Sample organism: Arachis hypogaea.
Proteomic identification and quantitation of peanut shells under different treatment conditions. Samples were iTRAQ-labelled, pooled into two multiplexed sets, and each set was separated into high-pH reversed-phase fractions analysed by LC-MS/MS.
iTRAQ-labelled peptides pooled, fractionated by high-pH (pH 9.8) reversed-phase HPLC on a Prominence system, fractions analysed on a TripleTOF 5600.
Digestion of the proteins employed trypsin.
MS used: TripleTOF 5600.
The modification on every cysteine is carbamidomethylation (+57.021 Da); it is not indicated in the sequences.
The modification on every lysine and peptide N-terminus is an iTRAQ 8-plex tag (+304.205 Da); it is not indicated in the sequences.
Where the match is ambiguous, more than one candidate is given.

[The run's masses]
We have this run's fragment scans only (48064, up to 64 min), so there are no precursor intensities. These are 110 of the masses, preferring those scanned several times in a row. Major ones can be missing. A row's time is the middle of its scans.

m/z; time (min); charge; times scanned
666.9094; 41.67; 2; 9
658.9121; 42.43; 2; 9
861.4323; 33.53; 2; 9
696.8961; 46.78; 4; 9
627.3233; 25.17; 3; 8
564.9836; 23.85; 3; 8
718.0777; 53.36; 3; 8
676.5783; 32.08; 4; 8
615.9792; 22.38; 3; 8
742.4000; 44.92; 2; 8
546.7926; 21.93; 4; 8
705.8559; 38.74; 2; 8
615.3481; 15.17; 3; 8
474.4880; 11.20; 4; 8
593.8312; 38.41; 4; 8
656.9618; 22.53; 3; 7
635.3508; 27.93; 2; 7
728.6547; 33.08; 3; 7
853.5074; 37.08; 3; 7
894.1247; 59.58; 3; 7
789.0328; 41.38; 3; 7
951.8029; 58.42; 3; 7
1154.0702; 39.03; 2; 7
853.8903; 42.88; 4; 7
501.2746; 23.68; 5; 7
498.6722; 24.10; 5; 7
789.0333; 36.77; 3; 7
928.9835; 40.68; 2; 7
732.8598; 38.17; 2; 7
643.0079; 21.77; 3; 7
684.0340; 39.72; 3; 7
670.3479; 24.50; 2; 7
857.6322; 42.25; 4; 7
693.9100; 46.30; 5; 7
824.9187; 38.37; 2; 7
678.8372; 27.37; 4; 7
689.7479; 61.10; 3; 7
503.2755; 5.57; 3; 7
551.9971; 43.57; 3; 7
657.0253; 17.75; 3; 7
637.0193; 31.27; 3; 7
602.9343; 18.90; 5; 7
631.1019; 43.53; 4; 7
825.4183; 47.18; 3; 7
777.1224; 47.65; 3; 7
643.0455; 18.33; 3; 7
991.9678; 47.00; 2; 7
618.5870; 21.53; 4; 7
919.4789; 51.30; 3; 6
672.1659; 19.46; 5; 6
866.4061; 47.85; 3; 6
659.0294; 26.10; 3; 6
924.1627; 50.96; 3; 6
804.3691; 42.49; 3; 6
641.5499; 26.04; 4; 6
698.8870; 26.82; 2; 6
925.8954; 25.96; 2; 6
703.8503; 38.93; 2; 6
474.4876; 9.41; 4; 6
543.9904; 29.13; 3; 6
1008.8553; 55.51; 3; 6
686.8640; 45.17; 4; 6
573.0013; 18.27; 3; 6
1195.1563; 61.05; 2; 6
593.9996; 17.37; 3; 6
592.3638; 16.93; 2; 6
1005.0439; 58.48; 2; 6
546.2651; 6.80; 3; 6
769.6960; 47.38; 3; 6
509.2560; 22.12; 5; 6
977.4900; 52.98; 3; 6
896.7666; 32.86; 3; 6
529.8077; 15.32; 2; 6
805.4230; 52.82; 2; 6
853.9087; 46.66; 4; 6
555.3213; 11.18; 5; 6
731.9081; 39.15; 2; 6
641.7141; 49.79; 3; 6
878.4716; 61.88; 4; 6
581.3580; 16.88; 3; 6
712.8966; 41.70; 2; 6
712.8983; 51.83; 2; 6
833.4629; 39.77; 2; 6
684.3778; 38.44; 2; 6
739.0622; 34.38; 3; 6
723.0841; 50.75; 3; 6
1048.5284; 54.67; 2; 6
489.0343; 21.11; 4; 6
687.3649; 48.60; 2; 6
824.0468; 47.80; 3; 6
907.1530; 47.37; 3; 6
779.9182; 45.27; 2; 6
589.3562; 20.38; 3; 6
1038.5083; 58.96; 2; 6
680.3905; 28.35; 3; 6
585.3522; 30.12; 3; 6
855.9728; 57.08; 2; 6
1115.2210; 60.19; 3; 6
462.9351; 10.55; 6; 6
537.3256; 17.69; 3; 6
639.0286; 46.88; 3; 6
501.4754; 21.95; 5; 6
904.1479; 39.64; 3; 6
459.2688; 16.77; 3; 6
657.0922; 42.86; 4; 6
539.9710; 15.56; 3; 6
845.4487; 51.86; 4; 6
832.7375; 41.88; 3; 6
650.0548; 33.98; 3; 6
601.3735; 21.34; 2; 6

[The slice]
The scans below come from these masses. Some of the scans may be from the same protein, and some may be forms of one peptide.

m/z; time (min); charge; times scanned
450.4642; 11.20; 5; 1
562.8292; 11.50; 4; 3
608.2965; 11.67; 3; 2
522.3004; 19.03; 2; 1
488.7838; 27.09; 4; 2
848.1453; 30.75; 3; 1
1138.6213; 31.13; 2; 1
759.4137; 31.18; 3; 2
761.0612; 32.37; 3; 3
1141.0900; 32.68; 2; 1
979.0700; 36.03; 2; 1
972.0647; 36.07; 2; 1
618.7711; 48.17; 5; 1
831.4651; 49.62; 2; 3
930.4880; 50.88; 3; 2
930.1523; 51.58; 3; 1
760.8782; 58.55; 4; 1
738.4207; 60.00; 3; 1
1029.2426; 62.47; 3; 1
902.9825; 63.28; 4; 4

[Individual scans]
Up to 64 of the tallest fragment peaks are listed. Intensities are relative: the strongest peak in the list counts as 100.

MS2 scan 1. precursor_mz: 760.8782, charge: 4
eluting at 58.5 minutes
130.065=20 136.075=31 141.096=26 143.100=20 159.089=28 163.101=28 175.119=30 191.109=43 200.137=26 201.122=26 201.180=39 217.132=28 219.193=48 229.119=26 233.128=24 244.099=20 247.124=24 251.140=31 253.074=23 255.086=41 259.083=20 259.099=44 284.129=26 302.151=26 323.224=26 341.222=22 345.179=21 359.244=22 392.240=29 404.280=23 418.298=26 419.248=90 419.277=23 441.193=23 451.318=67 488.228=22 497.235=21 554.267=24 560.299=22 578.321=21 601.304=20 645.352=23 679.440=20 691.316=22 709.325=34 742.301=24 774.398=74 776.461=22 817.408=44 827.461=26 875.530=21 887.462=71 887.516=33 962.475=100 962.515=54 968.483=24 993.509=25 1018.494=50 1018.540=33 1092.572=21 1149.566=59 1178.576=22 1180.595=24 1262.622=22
Assignment: SWPDLDMLPFGWLTDPGVNEGPHR
Est. probability: 0.90
From: Alpha-galactosidase (Ahy_B10g101837, A0A444X0K5)
Annotation:
962.475  y9
1149.566  b7
1018.494  b6
709.325  y6
175.119  y1
392.240  b1
159.089  immonium W
441.193  int(PDLD)
1178.576  y11
1262.622  b8
488.228  int(PFGW)
560.299  b2-H2O
691.316  y6-H2O
578.321  b2
497.235  int(PGVNE)

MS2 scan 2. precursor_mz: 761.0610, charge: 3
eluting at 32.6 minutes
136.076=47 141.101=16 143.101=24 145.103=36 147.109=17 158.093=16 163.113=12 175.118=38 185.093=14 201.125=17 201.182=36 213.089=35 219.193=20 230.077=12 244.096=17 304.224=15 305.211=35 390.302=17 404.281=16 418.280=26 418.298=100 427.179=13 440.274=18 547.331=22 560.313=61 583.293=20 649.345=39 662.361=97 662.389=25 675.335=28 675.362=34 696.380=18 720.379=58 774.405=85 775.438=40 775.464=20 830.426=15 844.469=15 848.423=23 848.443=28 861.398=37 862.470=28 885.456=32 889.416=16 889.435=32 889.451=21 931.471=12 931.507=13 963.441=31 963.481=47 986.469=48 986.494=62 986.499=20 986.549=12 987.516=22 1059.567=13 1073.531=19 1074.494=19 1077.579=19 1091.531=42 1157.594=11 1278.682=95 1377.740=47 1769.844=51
Assignment: IEDLSSQLQN[+0.9840]QAAQQFR
Est. probability: 0.98
From: NAC-A/B domain-containing protein (Ahy_B10g103956, A0A444X4F5)
Annotation:
418.298  b1
662.361  b3
720.379  y6
963.481  y8
1091.531  y9
775.438  b4
649.345  y5
175.118  y1
305.211  whole tag
862.470  b5
848.443  y7
547.331  b2
1074.494  y9-NH3
1077.579  b7
390.302  a1
158.093  y1-NH3
844.469  b5-H2O
931.507  b6-H2O
1059.567  b7-H2O

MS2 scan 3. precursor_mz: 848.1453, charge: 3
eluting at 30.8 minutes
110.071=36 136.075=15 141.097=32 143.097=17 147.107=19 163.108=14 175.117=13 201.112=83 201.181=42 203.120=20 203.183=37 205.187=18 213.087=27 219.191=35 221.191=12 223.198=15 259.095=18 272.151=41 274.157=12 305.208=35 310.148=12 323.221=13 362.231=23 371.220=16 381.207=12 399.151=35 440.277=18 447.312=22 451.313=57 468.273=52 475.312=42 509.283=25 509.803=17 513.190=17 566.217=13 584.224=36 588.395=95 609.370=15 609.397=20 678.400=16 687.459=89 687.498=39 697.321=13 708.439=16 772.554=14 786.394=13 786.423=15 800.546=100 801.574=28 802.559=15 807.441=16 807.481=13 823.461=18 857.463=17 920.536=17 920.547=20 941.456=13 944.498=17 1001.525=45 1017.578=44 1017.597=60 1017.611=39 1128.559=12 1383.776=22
Assignment: GLLVLPGEDNAAAPPDVASK
Est. probability: 0.99
From: TOG domain-containing protein (Ahy_A02g007134, A0A445EBJ3)
Annotation:
800.546  b5
588.395  b3
687.459  b4
1017.597  y7
451.313  y1
475.312  b2
584.224  int(PGEDNA)
305.208  whole tag
509.283  y7++
362.231  b1
447.312  a2
1383.776  b11
609.397  y3
823.461  y5
513.190  int(PGEDN)
920.536  y6
708.439  y4
772.554  a5
786.394  y13-NH3++

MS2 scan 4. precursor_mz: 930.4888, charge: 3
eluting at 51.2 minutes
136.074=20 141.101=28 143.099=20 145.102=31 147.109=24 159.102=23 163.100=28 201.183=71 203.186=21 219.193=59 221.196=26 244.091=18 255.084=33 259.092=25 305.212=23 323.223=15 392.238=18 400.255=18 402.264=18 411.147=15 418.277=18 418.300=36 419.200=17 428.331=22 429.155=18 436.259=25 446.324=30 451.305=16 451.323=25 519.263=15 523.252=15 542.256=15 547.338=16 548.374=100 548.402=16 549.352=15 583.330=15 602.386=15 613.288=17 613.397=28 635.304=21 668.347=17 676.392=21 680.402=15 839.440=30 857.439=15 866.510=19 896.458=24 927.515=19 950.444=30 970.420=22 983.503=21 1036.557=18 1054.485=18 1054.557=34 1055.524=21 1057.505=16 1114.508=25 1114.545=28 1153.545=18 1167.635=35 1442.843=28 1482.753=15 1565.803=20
Assignment: LEEYGSAIQDATMAIEVDPK selected as M+1
Est. probability: 0.90
From: Serine/threonine-protein phosphatase 5 (Ahy_B01g051504, A0A445AM10)
Annotation:
548.374  y2
418.300  b1
1167.635  b8
1054.557  b7
839.440  b4
451.323  y1
896.458  b5
305.212  whole tag
983.503  b6
676.392  b3
1565.803  b12-NH3
136.074  immonium Y
547.338  b2

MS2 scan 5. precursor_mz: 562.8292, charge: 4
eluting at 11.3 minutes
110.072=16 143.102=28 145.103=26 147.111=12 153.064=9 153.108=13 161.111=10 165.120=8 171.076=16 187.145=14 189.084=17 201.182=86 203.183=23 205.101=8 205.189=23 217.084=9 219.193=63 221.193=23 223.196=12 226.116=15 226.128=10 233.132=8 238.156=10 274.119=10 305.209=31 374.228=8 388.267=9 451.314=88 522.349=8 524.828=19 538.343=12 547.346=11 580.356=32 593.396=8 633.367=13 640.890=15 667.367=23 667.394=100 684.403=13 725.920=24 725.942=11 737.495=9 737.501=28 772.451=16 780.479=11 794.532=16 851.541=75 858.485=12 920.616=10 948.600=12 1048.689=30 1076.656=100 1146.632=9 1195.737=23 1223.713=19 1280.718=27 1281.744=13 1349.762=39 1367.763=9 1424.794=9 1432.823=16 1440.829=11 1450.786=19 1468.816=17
Assignment: KGGPQFGSTISEK
Est. probability: 0.99
From: NAD-dependent epimerase/dehydratase domain-containing protein (Ahy_B02g058827, A0A445AFH3)
Annotation:
1076.656  b5
667.394  y3
451.314  y1
851.541  b3
1349.762  b8-H2O
580.356  y2
305.209  whole tag
737.501  b1
725.920  b9-H2O++
1195.737  a6
1223.713  b6
1450.786  b9-H2O
189.084  int(ST)
1468.816  b9
171.076  int(ST-H2O)
794.532  b2
226.116  int(PQ)
640.890  b7++
684.403  b8++
948.600  b4
780.479  y4
1440.829  a9
1367.763  b8

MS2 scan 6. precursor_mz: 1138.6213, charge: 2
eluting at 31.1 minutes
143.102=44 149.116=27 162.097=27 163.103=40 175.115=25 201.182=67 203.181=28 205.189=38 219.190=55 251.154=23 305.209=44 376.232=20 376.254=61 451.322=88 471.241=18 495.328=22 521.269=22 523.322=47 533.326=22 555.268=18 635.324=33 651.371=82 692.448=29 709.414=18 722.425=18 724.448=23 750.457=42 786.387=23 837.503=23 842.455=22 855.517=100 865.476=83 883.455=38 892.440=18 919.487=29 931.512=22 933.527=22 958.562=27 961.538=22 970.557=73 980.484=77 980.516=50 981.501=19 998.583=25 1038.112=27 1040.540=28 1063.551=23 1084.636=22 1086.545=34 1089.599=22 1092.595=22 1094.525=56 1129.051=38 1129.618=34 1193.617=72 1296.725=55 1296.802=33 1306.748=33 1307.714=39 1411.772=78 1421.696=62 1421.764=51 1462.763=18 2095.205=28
Assignment: AFQVDN[+0.9840]NVIN[+0.9840]YLQK
Est. probability: 0.95
From: Germin-like protein (Ahy_A06g027602, A0A445CP63)
Annotation:
855.517  y4
451.322  y1
865.476  b5
651.371  b3
1411.772  y9
980.484  b6
970.557  y5
1193.617  b8
1421.696  b10
376.254  b1
1094.525  b7
1296.725  y8
523.322  b2
750.457  b4
1129.618  precursor-H2O++
692.448  y3
495.328  a2

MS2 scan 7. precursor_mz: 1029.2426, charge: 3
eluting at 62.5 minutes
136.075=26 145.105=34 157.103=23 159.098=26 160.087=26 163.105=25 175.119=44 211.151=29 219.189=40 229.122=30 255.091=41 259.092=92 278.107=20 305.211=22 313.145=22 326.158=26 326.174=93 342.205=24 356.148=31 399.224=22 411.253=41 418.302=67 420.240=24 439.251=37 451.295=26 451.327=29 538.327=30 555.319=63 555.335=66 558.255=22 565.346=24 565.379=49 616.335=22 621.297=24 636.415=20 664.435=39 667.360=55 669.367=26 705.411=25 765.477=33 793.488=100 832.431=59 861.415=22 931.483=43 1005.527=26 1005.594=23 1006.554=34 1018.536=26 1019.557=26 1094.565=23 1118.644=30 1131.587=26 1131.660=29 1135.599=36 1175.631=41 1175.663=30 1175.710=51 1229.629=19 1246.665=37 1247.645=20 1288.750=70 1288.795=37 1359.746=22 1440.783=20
Assignment: LFVEPDLGIPLDLLDLSVYNPPSVR
Est. probability: 0.99
From: Protein PAF1 homolog (Ahy_B09g094998, A0A444XCT6)
Annotation:
793.488  b4
326.174  int(VEP)
1288.750  b9
418.302  b1
555.319  y5
832.431  y7
175.119  y1
931.483  y8
664.435  b3
1246.665  y11
1118.644  b7
1175.663  b8
136.075  immonium Y
669.367  y6
1018.536  y9
342.205  int(LDL)
305.211  whole tag
399.224  int(DLGI)
1359.746  y12
1229.629  y11-NH3

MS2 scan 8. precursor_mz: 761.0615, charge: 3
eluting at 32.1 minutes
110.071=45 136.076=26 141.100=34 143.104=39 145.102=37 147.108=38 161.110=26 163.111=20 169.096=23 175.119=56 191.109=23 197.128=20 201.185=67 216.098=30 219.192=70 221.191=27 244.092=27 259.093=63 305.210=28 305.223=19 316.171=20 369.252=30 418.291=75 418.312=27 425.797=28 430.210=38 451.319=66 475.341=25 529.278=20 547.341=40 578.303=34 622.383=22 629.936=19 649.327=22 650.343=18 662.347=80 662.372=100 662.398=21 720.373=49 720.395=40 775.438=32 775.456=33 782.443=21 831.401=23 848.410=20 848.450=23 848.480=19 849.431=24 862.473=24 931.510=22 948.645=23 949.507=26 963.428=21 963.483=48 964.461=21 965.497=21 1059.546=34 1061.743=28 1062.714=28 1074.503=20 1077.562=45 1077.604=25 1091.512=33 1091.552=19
The same precursor as scan 2. Shared peaks include scan 2's b4, b5, b7, y1, y6, y7, y8 and y9.
Assignment: IEDLSSQLQN[+0.9840]QAAQQFR
Est. probability: 0.70
Runners-up: IEDLSSQLQNQ[+0.9840]AAQQFR (0.20); IEDLSSQLQ[+0.9840]NQAAQQFR (0.05)
Too few site-determining ions to place the modification firmly.
From: NAC-A/B domain-containing protein (Ahy_B10g103956, A0A444X4F5)
Annotation, assuming the first:
662.372  b3
418.291  b1
175.119  y1
720.373  y6
963.483  y8
1077.562  b7
547.341  b2
1059.546  b7-H2O
578.303  y4
1091.512  y9
775.456  b4
305.210  whole tag
949.507  b6
862.473  b5
848.450  y7
831.401  y7-NH3
931.510  b6-H2O
1074.503  y9-NH3

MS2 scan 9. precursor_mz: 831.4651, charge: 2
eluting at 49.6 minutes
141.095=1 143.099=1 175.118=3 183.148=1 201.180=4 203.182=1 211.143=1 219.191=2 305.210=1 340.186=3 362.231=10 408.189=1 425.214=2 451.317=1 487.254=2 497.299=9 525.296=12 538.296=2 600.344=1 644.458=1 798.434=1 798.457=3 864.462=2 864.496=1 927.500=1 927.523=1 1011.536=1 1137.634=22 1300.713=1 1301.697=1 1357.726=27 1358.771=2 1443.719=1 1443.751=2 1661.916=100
Assignment: GYPIEFLISYR
Est. probability: 0.99
From: NAD-dependent epimerase/dehydratase domain-containing protein (Ahy_B02g058827, A0A445AFH3)
Annotation:
1661.916  precursor
1137.634  y9
525.296  b2
362.231  b1
497.299  a2
798.457  y6
175.118  y1
340.186  int(PIE)
425.214  y3
864.462  b5
487.254  int(PIEF)
538.296  y4
1300.713  y10
927.500  y7
305.210  whole tag
408.189  y3-NH3
1011.536  b6

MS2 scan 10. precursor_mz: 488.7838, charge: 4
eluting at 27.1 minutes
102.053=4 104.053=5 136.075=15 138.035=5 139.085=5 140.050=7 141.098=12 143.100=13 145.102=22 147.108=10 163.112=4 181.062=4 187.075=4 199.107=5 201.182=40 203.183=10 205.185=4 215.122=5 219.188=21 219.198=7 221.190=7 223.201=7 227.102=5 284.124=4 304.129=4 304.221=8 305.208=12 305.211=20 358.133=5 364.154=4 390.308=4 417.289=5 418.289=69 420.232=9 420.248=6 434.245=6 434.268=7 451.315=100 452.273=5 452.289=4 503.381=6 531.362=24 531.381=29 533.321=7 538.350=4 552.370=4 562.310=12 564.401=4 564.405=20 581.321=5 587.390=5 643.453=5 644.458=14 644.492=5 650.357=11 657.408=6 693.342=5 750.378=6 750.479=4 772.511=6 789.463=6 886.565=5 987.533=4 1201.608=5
Assignment: IILQNFM[+15.9949]YGTK
Est. probability: 0.35
Runners-up: ILLQNFM[+15.9949]YGTK (0.35); something else (0.30)
The sequence fits with Ile and with Leu.
From: Replication protein A 70 kDa DNA-binding subunit B/D first OB fold domain-containing protein (Ahy_A03g014706, A0A445DYL2), if the peptide is right
Annotation, assuming the first:
451.315  y1
418.289  b1
531.381  b2
305.211  whole tag
136.075  immonium Y
644.458  b3
772.511  b4
503.381  a2
104.053  immonium M
886.565  b5
390.308  a1
552.370  y2

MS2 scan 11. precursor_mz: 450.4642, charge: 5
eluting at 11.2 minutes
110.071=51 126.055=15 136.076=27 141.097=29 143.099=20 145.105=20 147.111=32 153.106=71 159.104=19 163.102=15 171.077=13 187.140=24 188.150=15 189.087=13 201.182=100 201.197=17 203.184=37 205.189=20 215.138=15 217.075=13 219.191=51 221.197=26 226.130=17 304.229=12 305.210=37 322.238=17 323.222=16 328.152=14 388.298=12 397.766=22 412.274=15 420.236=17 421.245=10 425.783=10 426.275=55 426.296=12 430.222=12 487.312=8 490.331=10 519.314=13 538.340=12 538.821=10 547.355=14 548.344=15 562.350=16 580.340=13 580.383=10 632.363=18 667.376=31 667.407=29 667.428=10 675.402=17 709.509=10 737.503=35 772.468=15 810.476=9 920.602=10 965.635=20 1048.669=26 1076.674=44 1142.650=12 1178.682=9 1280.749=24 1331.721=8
Assignment: KGGPQFGSTISEK
Est. probability: 0.90
From: NAD-dependent epimerase/dehydratase domain-containing protein (Ahy_B02g058827, A0A445AFH3)
Annotation:
426.275  b3++
1076.674  b5
305.210  whole tag
737.503  b1
667.376  y3
1280.749  b7
397.766  b2++
632.363  b7-NH3++
562.350  y2-H2O
538.821  b5++
709.509  a1

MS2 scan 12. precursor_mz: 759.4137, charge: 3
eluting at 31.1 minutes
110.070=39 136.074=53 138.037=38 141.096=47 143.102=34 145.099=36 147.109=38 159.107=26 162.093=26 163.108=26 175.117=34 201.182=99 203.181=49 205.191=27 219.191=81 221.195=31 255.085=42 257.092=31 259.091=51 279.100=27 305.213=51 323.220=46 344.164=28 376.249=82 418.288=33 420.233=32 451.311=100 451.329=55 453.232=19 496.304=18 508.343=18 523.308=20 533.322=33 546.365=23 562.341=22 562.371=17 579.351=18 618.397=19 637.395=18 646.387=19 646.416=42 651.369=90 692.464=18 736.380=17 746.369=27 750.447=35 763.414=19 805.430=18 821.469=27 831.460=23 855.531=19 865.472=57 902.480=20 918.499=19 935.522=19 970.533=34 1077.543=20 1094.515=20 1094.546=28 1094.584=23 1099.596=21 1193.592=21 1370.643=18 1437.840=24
The same neutral mass as scan 6, in a different charge state and at about the same time. A modification may sit on another residue here, which would move the fragments between the two sites. Recurring here: that scan's b3, b4, b5, b7, b8, y1, y3 and y4.
Assignment: AFQVDNN[+0.9840]VIN[+0.9840]YLQK
Est. probability: 0.75
Runners-up: AFQVDN[+0.9840]NVIN[+0.9840]YLQK (0.25)
Too few site-determining ions to place the modification firmly.
From: Germin-like protein (Ahy_A06g027602, A0A445CP63)
Annotation, assuming the first:
451.311  y1
651.369  b3
376.249  b1
865.472  b5
136.074  immonium Y
305.213  whole tag
750.447  b4
970.533  y5
1094.546  b7
562.341  y2-NH3
1193.592  b8
855.531  y4
692.464  y3

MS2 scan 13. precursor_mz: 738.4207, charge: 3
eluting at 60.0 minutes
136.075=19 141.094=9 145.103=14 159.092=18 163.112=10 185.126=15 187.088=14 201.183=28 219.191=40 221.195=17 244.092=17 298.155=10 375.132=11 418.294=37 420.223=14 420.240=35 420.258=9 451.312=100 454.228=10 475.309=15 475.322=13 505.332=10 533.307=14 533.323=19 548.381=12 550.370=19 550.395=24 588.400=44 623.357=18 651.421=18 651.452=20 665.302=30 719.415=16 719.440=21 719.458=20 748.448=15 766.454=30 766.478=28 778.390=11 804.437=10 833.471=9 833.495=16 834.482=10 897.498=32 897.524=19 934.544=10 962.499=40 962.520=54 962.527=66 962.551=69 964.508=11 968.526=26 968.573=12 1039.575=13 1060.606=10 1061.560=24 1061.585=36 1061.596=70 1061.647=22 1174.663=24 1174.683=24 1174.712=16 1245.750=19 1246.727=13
Assignment: IGLMNEVLAAMDTVK
Est. probability: 0.99
From: ABC-type xenobiotic transporter (Ahy_A10g051313, A0A445BCC1)
Annotation:
451.312  y1
1061.596  b7
962.527  b6
588.400  b3
418.294  b1
897.498  y5
766.454  y4
968.526  y6
1174.683  b8
550.395  y2
719.440  b4
833.495  b5
748.448  y4-H2O
475.322  b2
1039.575  y7
375.132  int(MNE)
804.437  y12-H2O++

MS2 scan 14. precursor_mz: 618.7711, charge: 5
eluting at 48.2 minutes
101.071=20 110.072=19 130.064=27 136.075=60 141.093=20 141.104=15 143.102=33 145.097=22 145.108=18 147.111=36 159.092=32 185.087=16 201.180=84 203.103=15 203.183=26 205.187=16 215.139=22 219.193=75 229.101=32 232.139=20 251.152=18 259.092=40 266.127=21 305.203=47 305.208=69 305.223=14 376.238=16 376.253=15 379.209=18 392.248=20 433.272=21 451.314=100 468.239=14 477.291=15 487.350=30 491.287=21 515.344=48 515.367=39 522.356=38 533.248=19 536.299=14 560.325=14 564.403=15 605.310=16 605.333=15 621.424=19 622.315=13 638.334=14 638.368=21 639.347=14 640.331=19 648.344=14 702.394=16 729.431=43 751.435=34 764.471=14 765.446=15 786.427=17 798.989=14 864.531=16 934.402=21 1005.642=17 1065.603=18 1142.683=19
Assignment: PLVDFANKPMILHQIEALK
Est. probability: 0.60
Runners-up: something else (0.40)
From: mannose-1-phosphate guanylyltransferase (Ahy_A03g011404, A0A445DQQ8), if the peptide is right
Annotation:
451.314  y1
515.344  b2
729.431  b4
487.350  a2
101.071  immonium Q
110.072  immonium H
1142.683  y7
1005.642  y6
564.403  y2
798.989  y11++
764.471  y4

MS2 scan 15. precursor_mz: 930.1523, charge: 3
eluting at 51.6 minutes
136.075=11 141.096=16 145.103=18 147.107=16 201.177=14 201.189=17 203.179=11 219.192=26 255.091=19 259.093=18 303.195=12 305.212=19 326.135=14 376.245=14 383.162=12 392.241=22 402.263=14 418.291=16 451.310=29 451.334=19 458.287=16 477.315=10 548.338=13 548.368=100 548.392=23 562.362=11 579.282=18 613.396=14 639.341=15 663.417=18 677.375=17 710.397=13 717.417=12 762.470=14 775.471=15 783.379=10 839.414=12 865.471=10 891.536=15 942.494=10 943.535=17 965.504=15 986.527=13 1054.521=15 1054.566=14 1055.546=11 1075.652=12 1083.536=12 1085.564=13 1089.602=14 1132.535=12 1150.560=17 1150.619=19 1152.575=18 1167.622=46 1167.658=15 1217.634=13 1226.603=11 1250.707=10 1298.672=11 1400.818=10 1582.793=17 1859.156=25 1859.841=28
Assignment: LEEYGSAIQDATMAIEVDPK
Est. probability: 0.90
From: Serine/threonine-protein phosphatase 5 (Ahy_B01g051504, A0A445AM10)
Annotation:
548.368  y2
1167.622  b8
451.310  y1
305.212  whole tag
1582.793  b12
418.291  b1
965.504  b6-H2O
1054.521  b7
762.470  y4
136.075  immonium Y

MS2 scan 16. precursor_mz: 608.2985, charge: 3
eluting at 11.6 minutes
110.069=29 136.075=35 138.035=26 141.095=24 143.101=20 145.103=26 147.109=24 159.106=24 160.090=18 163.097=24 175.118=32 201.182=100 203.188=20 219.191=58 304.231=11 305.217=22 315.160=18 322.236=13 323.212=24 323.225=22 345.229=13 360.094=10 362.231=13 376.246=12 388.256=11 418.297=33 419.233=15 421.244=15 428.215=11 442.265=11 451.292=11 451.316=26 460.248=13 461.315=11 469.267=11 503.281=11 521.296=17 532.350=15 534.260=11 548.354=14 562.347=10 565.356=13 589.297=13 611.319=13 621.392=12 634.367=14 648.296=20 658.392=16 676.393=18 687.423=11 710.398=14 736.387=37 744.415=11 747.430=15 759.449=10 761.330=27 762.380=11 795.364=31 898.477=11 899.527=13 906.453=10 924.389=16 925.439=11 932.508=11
Assignment: LNSGAESVGDEDVAR
Est. probability: 0.90
From: Uncharacterized protein (Ahy_B03g062459, A0A444ZUC3)
Annotation:
418.297  b1
175.118  y1
761.330  y7
676.393  b4
658.392  b4-H2O
747.430  b5
532.350  b2
345.229  y3
589.297  y5
460.248  y4

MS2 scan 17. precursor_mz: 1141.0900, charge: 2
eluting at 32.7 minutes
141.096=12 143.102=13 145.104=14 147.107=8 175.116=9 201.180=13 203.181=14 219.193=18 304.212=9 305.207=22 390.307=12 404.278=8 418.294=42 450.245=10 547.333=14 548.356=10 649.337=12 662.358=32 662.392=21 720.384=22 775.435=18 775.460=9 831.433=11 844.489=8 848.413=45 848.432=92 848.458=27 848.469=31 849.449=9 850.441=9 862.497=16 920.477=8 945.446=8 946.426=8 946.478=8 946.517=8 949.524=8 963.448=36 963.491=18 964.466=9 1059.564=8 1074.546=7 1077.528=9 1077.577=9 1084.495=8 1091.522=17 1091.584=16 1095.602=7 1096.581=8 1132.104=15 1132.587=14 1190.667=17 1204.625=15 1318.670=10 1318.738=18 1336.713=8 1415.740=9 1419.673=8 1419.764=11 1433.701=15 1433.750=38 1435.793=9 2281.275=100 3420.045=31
Same neutral mass as scan 2, in a different charge state and at about the same time. Recurring here: that scan's b2, b3, b7, y1, y5, y6, y7 and y9.
Assignment: IEDLSSQLQN[+0.9840]QAAQQFR
Est. probability: 0.98
From: NAC-A/B domain-containing protein (Ahy_B10g103956, A0A444X4F5)
Annotation:
848.432  y7
418.294  b1
1433.750  b10
963.448  y8
662.358  b3
720.384  y6
1318.738  b9
1091.522  y9
1190.667  b8
862.497  b5
1204.625  y10
1132.104  precursor-H2O++
1132.587  precursor-NH3++
547.333  b2
649.337  y5
390.307  a1
450.245  y3
1415.740  b10-H2O
175.116  y1
1077.577  b7
775.460  b4
1059.564  b7-H2O
1419.673  y12
946.426  y8-NH3
949.524  b6

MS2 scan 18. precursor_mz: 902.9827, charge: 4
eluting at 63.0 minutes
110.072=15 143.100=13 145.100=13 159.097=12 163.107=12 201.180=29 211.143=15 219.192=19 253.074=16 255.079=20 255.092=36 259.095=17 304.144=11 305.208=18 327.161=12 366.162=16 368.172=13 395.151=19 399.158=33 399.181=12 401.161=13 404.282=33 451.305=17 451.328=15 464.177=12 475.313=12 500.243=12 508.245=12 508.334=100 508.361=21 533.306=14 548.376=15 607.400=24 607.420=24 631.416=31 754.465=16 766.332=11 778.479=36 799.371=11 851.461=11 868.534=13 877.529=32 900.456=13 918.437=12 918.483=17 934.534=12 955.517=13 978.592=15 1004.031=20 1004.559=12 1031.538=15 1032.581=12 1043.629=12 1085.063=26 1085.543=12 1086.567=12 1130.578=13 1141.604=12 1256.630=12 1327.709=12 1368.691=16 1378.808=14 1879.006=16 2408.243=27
Assignment: VINFVTSALEFEDHVYLGSLN[+0.9840]SNFVGK
Est. probability: 0.50
Runners-up: VINFVTSALEFEDHVYLGSLNSN[+0.9840]FVGK (0.25); VINFVTSALEFEDHVYLGSLNSNFVGK selected as M+1 (0.15)
From: Strictosidine synthase conserved region domain-containing protein (Ahy_B03g065337, A0A445A1E3)
Annotation, assuming the first:
508.334  y2
778.479  b4
404.282  b1
877.529  b5
631.416  b3
2408.243  b19-H2O
1085.063  b16++
607.400  y3
754.465  y4
978.592  b6
1031.538  y25+++
110.072  immonium H
1378.808  b10
868.534  y5
1141.604  b17++
1327.709  y10
464.177  int(N[+0.9840]SNF)

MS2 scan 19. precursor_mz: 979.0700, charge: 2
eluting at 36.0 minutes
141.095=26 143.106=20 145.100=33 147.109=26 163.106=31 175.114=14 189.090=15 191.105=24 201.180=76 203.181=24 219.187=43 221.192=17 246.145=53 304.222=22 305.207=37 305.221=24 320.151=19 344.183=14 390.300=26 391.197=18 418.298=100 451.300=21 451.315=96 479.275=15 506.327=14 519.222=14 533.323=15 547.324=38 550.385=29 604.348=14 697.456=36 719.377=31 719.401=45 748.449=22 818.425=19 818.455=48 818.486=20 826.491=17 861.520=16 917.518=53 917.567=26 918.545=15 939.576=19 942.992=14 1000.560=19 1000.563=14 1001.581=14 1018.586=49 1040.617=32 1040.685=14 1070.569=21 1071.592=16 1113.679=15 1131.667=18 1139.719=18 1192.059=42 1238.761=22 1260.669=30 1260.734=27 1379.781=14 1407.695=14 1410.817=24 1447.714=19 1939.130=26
Assignment: IEGDVVTLEFVK
Est. probability: 0.99
From: Serine/threonine-protein phosphatase 5 (Ahy_B01g051504, A0A445AM10)
Annotation:
418.298  b1
451.315  y1
917.518  b6
1018.586  b7
818.455  b5
697.456  y3
1040.617  y6
719.377  b4
550.385  y2
390.300  a1
1410.817  y10
1238.761  y8
939.576  y5
1131.667  b8
1139.719  y7
826.491  y4
344.183  int(TLE)
1000.563  b7-H2O

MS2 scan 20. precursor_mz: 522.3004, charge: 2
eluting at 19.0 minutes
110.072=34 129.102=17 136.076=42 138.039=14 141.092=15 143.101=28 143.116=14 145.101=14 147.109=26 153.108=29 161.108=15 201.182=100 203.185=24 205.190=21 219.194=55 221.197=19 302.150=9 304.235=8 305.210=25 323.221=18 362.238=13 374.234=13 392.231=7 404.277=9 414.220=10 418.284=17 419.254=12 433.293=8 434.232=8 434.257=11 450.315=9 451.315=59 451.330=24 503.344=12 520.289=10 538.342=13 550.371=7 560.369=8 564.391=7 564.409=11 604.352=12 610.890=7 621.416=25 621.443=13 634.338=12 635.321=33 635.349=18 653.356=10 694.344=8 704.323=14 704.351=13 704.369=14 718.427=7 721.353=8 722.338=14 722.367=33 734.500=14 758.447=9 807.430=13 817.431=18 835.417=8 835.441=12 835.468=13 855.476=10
Assignment: unassigned

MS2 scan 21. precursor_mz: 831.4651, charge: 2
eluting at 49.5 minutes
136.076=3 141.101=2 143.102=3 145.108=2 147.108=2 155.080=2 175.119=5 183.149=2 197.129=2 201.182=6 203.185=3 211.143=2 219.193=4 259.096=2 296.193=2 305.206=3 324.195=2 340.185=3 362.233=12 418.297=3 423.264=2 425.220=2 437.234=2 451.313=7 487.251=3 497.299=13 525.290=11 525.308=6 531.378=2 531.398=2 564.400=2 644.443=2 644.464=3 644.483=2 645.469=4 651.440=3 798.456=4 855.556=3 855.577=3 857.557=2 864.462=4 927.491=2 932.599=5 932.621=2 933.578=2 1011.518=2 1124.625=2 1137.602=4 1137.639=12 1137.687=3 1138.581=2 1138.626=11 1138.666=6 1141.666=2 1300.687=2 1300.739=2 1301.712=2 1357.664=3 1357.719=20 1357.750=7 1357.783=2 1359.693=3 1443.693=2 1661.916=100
The same precursor as scan 9 and at about the same time. Shared peaks include scan 9's b2, b5, y1, y3, y6, y7, y9 and y10.
Assignment: GYPIEFLISYR
Est. probability: 0.99
From: NAD-dependent epimerase/dehydratase domain-containing protein (Ahy_B02g058827, A0A445AFH3)
Annotation:
1661.916  precursor
497.299  a2
362.233  b1
1137.639  y9
525.290  b2
175.119  y1
798.456  y6
864.462  b5
340.185  int(PIE)
487.251  int(PIEF)
136.076  immonium Y
1300.687  y10
425.220  y3
1124.625  b7
927.491  y7

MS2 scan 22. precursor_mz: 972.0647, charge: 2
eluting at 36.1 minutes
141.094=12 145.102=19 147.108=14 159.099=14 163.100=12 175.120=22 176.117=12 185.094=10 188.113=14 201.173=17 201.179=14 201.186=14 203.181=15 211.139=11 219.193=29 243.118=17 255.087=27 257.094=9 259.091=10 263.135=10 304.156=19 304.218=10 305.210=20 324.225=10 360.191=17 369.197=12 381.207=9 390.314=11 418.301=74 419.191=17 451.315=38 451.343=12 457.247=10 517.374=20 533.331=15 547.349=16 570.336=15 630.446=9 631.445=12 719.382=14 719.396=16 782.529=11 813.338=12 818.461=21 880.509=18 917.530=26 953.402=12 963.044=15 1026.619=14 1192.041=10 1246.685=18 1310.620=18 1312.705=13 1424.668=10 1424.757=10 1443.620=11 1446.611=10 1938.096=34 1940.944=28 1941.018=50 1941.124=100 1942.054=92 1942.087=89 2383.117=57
Assignment: IEGDVVTLDFVK
Est. probability: 0.99
From: a variant or close relative of Serine/threonine-protein phosphatase 5 (Ahy_B01g051504, A0A445AM10)
Annotation:
418.301  b1
451.315  y1
917.530  b6
818.461  b5
1246.685  b9
547.349  b2
719.382  b4
1026.619  y6

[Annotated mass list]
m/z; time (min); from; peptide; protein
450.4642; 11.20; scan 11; KGGPQFGSTISEK; NAD-dependent epimerase/dehydratase domain-containing protein (A0A445AFH3)
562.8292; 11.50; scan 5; KGGPQFGSTISEK; NAD-dependent epimerase/dehydratase domain-containing protein (A0A445AFH3)
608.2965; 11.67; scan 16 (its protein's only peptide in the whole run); LNSGAESVGDEDVAR; Uncharacterized protein (A0A444ZUC3) (rests on one peptide)
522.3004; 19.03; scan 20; no label; -
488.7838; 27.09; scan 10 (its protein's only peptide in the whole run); IILQNFM[+15.9949]YGTK (only a guess); Replication protein A 70 kDa DNA-binding subunit B/D first OB fold domain-containing protein (A0A445DYL2), if the peptide is right (rests on one peptide)
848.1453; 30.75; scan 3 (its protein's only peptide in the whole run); GLLVLPGEDNAAAPPDVASK; TOG domain-containing protein (A0A445EBJ3) (rests on one peptide)
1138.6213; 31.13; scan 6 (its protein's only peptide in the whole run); AFQVDN[+0.9840]NVIN[+0.9840]YLQK; Germin-like protein (A0A445CP63) (rests on one peptide)
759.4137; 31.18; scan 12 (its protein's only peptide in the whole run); AFQVDNN[+0.9840]VIN[+0.9840]YLQK (site uncertain); Germin-like protein (A0A445CP63) (rests on one peptide)
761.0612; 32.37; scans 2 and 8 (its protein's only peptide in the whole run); IEDLSSQLQN[+0.9840]QAAQQFR; NAC-A/B domain-containing protein (A0A444X4F5) (rests on one peptide)
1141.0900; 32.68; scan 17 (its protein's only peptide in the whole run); IEDLSSQLQN[+0.9840]QAAQQFR; NAC-A/B domain-containing protein (A0A444X4F5) (rests on one peptide)
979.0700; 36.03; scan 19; IEGDVVTLEFVK; Serine/threonine-protein phosphatase 5 (A0A445AM10)
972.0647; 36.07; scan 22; IEGDVVTLDFVK; a variant or close relative of Serine/threonine-protein phosphatase 5 (A0A445AM10)
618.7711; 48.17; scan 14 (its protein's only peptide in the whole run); PLVDFANKPMILHQIEALK (uncertain); mannose-1-phosphate guanylyltransferase (A0A445DQQ8), if the peptide is right (rests on one peptide)
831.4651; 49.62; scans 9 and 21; GYPIEFLISYR; NAD-dependent epimerase/dehydratase domain-containing protein (A0A445AFH3)
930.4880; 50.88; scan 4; LEEYGSAIQDATMAIEVDPK selected as M+1; Serine/threonine-protein phosphatase 5 (A0A445AM10)
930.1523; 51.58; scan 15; LEEYGSAIQDATMAIEVDPK; Serine/threonine-protein phosphatase 5 (A0A445AM10)
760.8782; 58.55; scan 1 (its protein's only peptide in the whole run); SWPDLDMLPFGWLTDPGVNEGPHR; Alpha-galactosidase (A0A444X0K5) (rests on one peptide)
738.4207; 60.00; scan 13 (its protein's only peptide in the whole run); IGLMNEVLAAMDTVK; ABC-type xenobiotic transporter (A0A445BCC1) (rests on one peptide)
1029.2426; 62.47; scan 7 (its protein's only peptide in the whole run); LFVEPDLGIPLDLLDLSVYNPPSVR; Protein PAF1 homolog (A0A444XCT6) (rests on one peptide)
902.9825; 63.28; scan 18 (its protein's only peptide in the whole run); VINFVTSALEFEDHVYLGSLN[+0.9840]SNFVGK (modification uncertain); Strictosidine synthase conserved region domain-containing protein (A0A445A1E3) (rests on one peptide)

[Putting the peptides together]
- Scans 4, 15, 19 and 22: 3 peptides of Serine/threonine-protein phosphatase 5 (Ahy_B01g051504, A0A445AM10) or of its close relatives.
- Scans 5, 9, 11 and 21: 2 peptides of NAD-dependent epimerase/dehydratase domain-containing protein (Ahy_B02g058827, A0A445AFH3). These scans cover residues 367-390 of its 397 residues.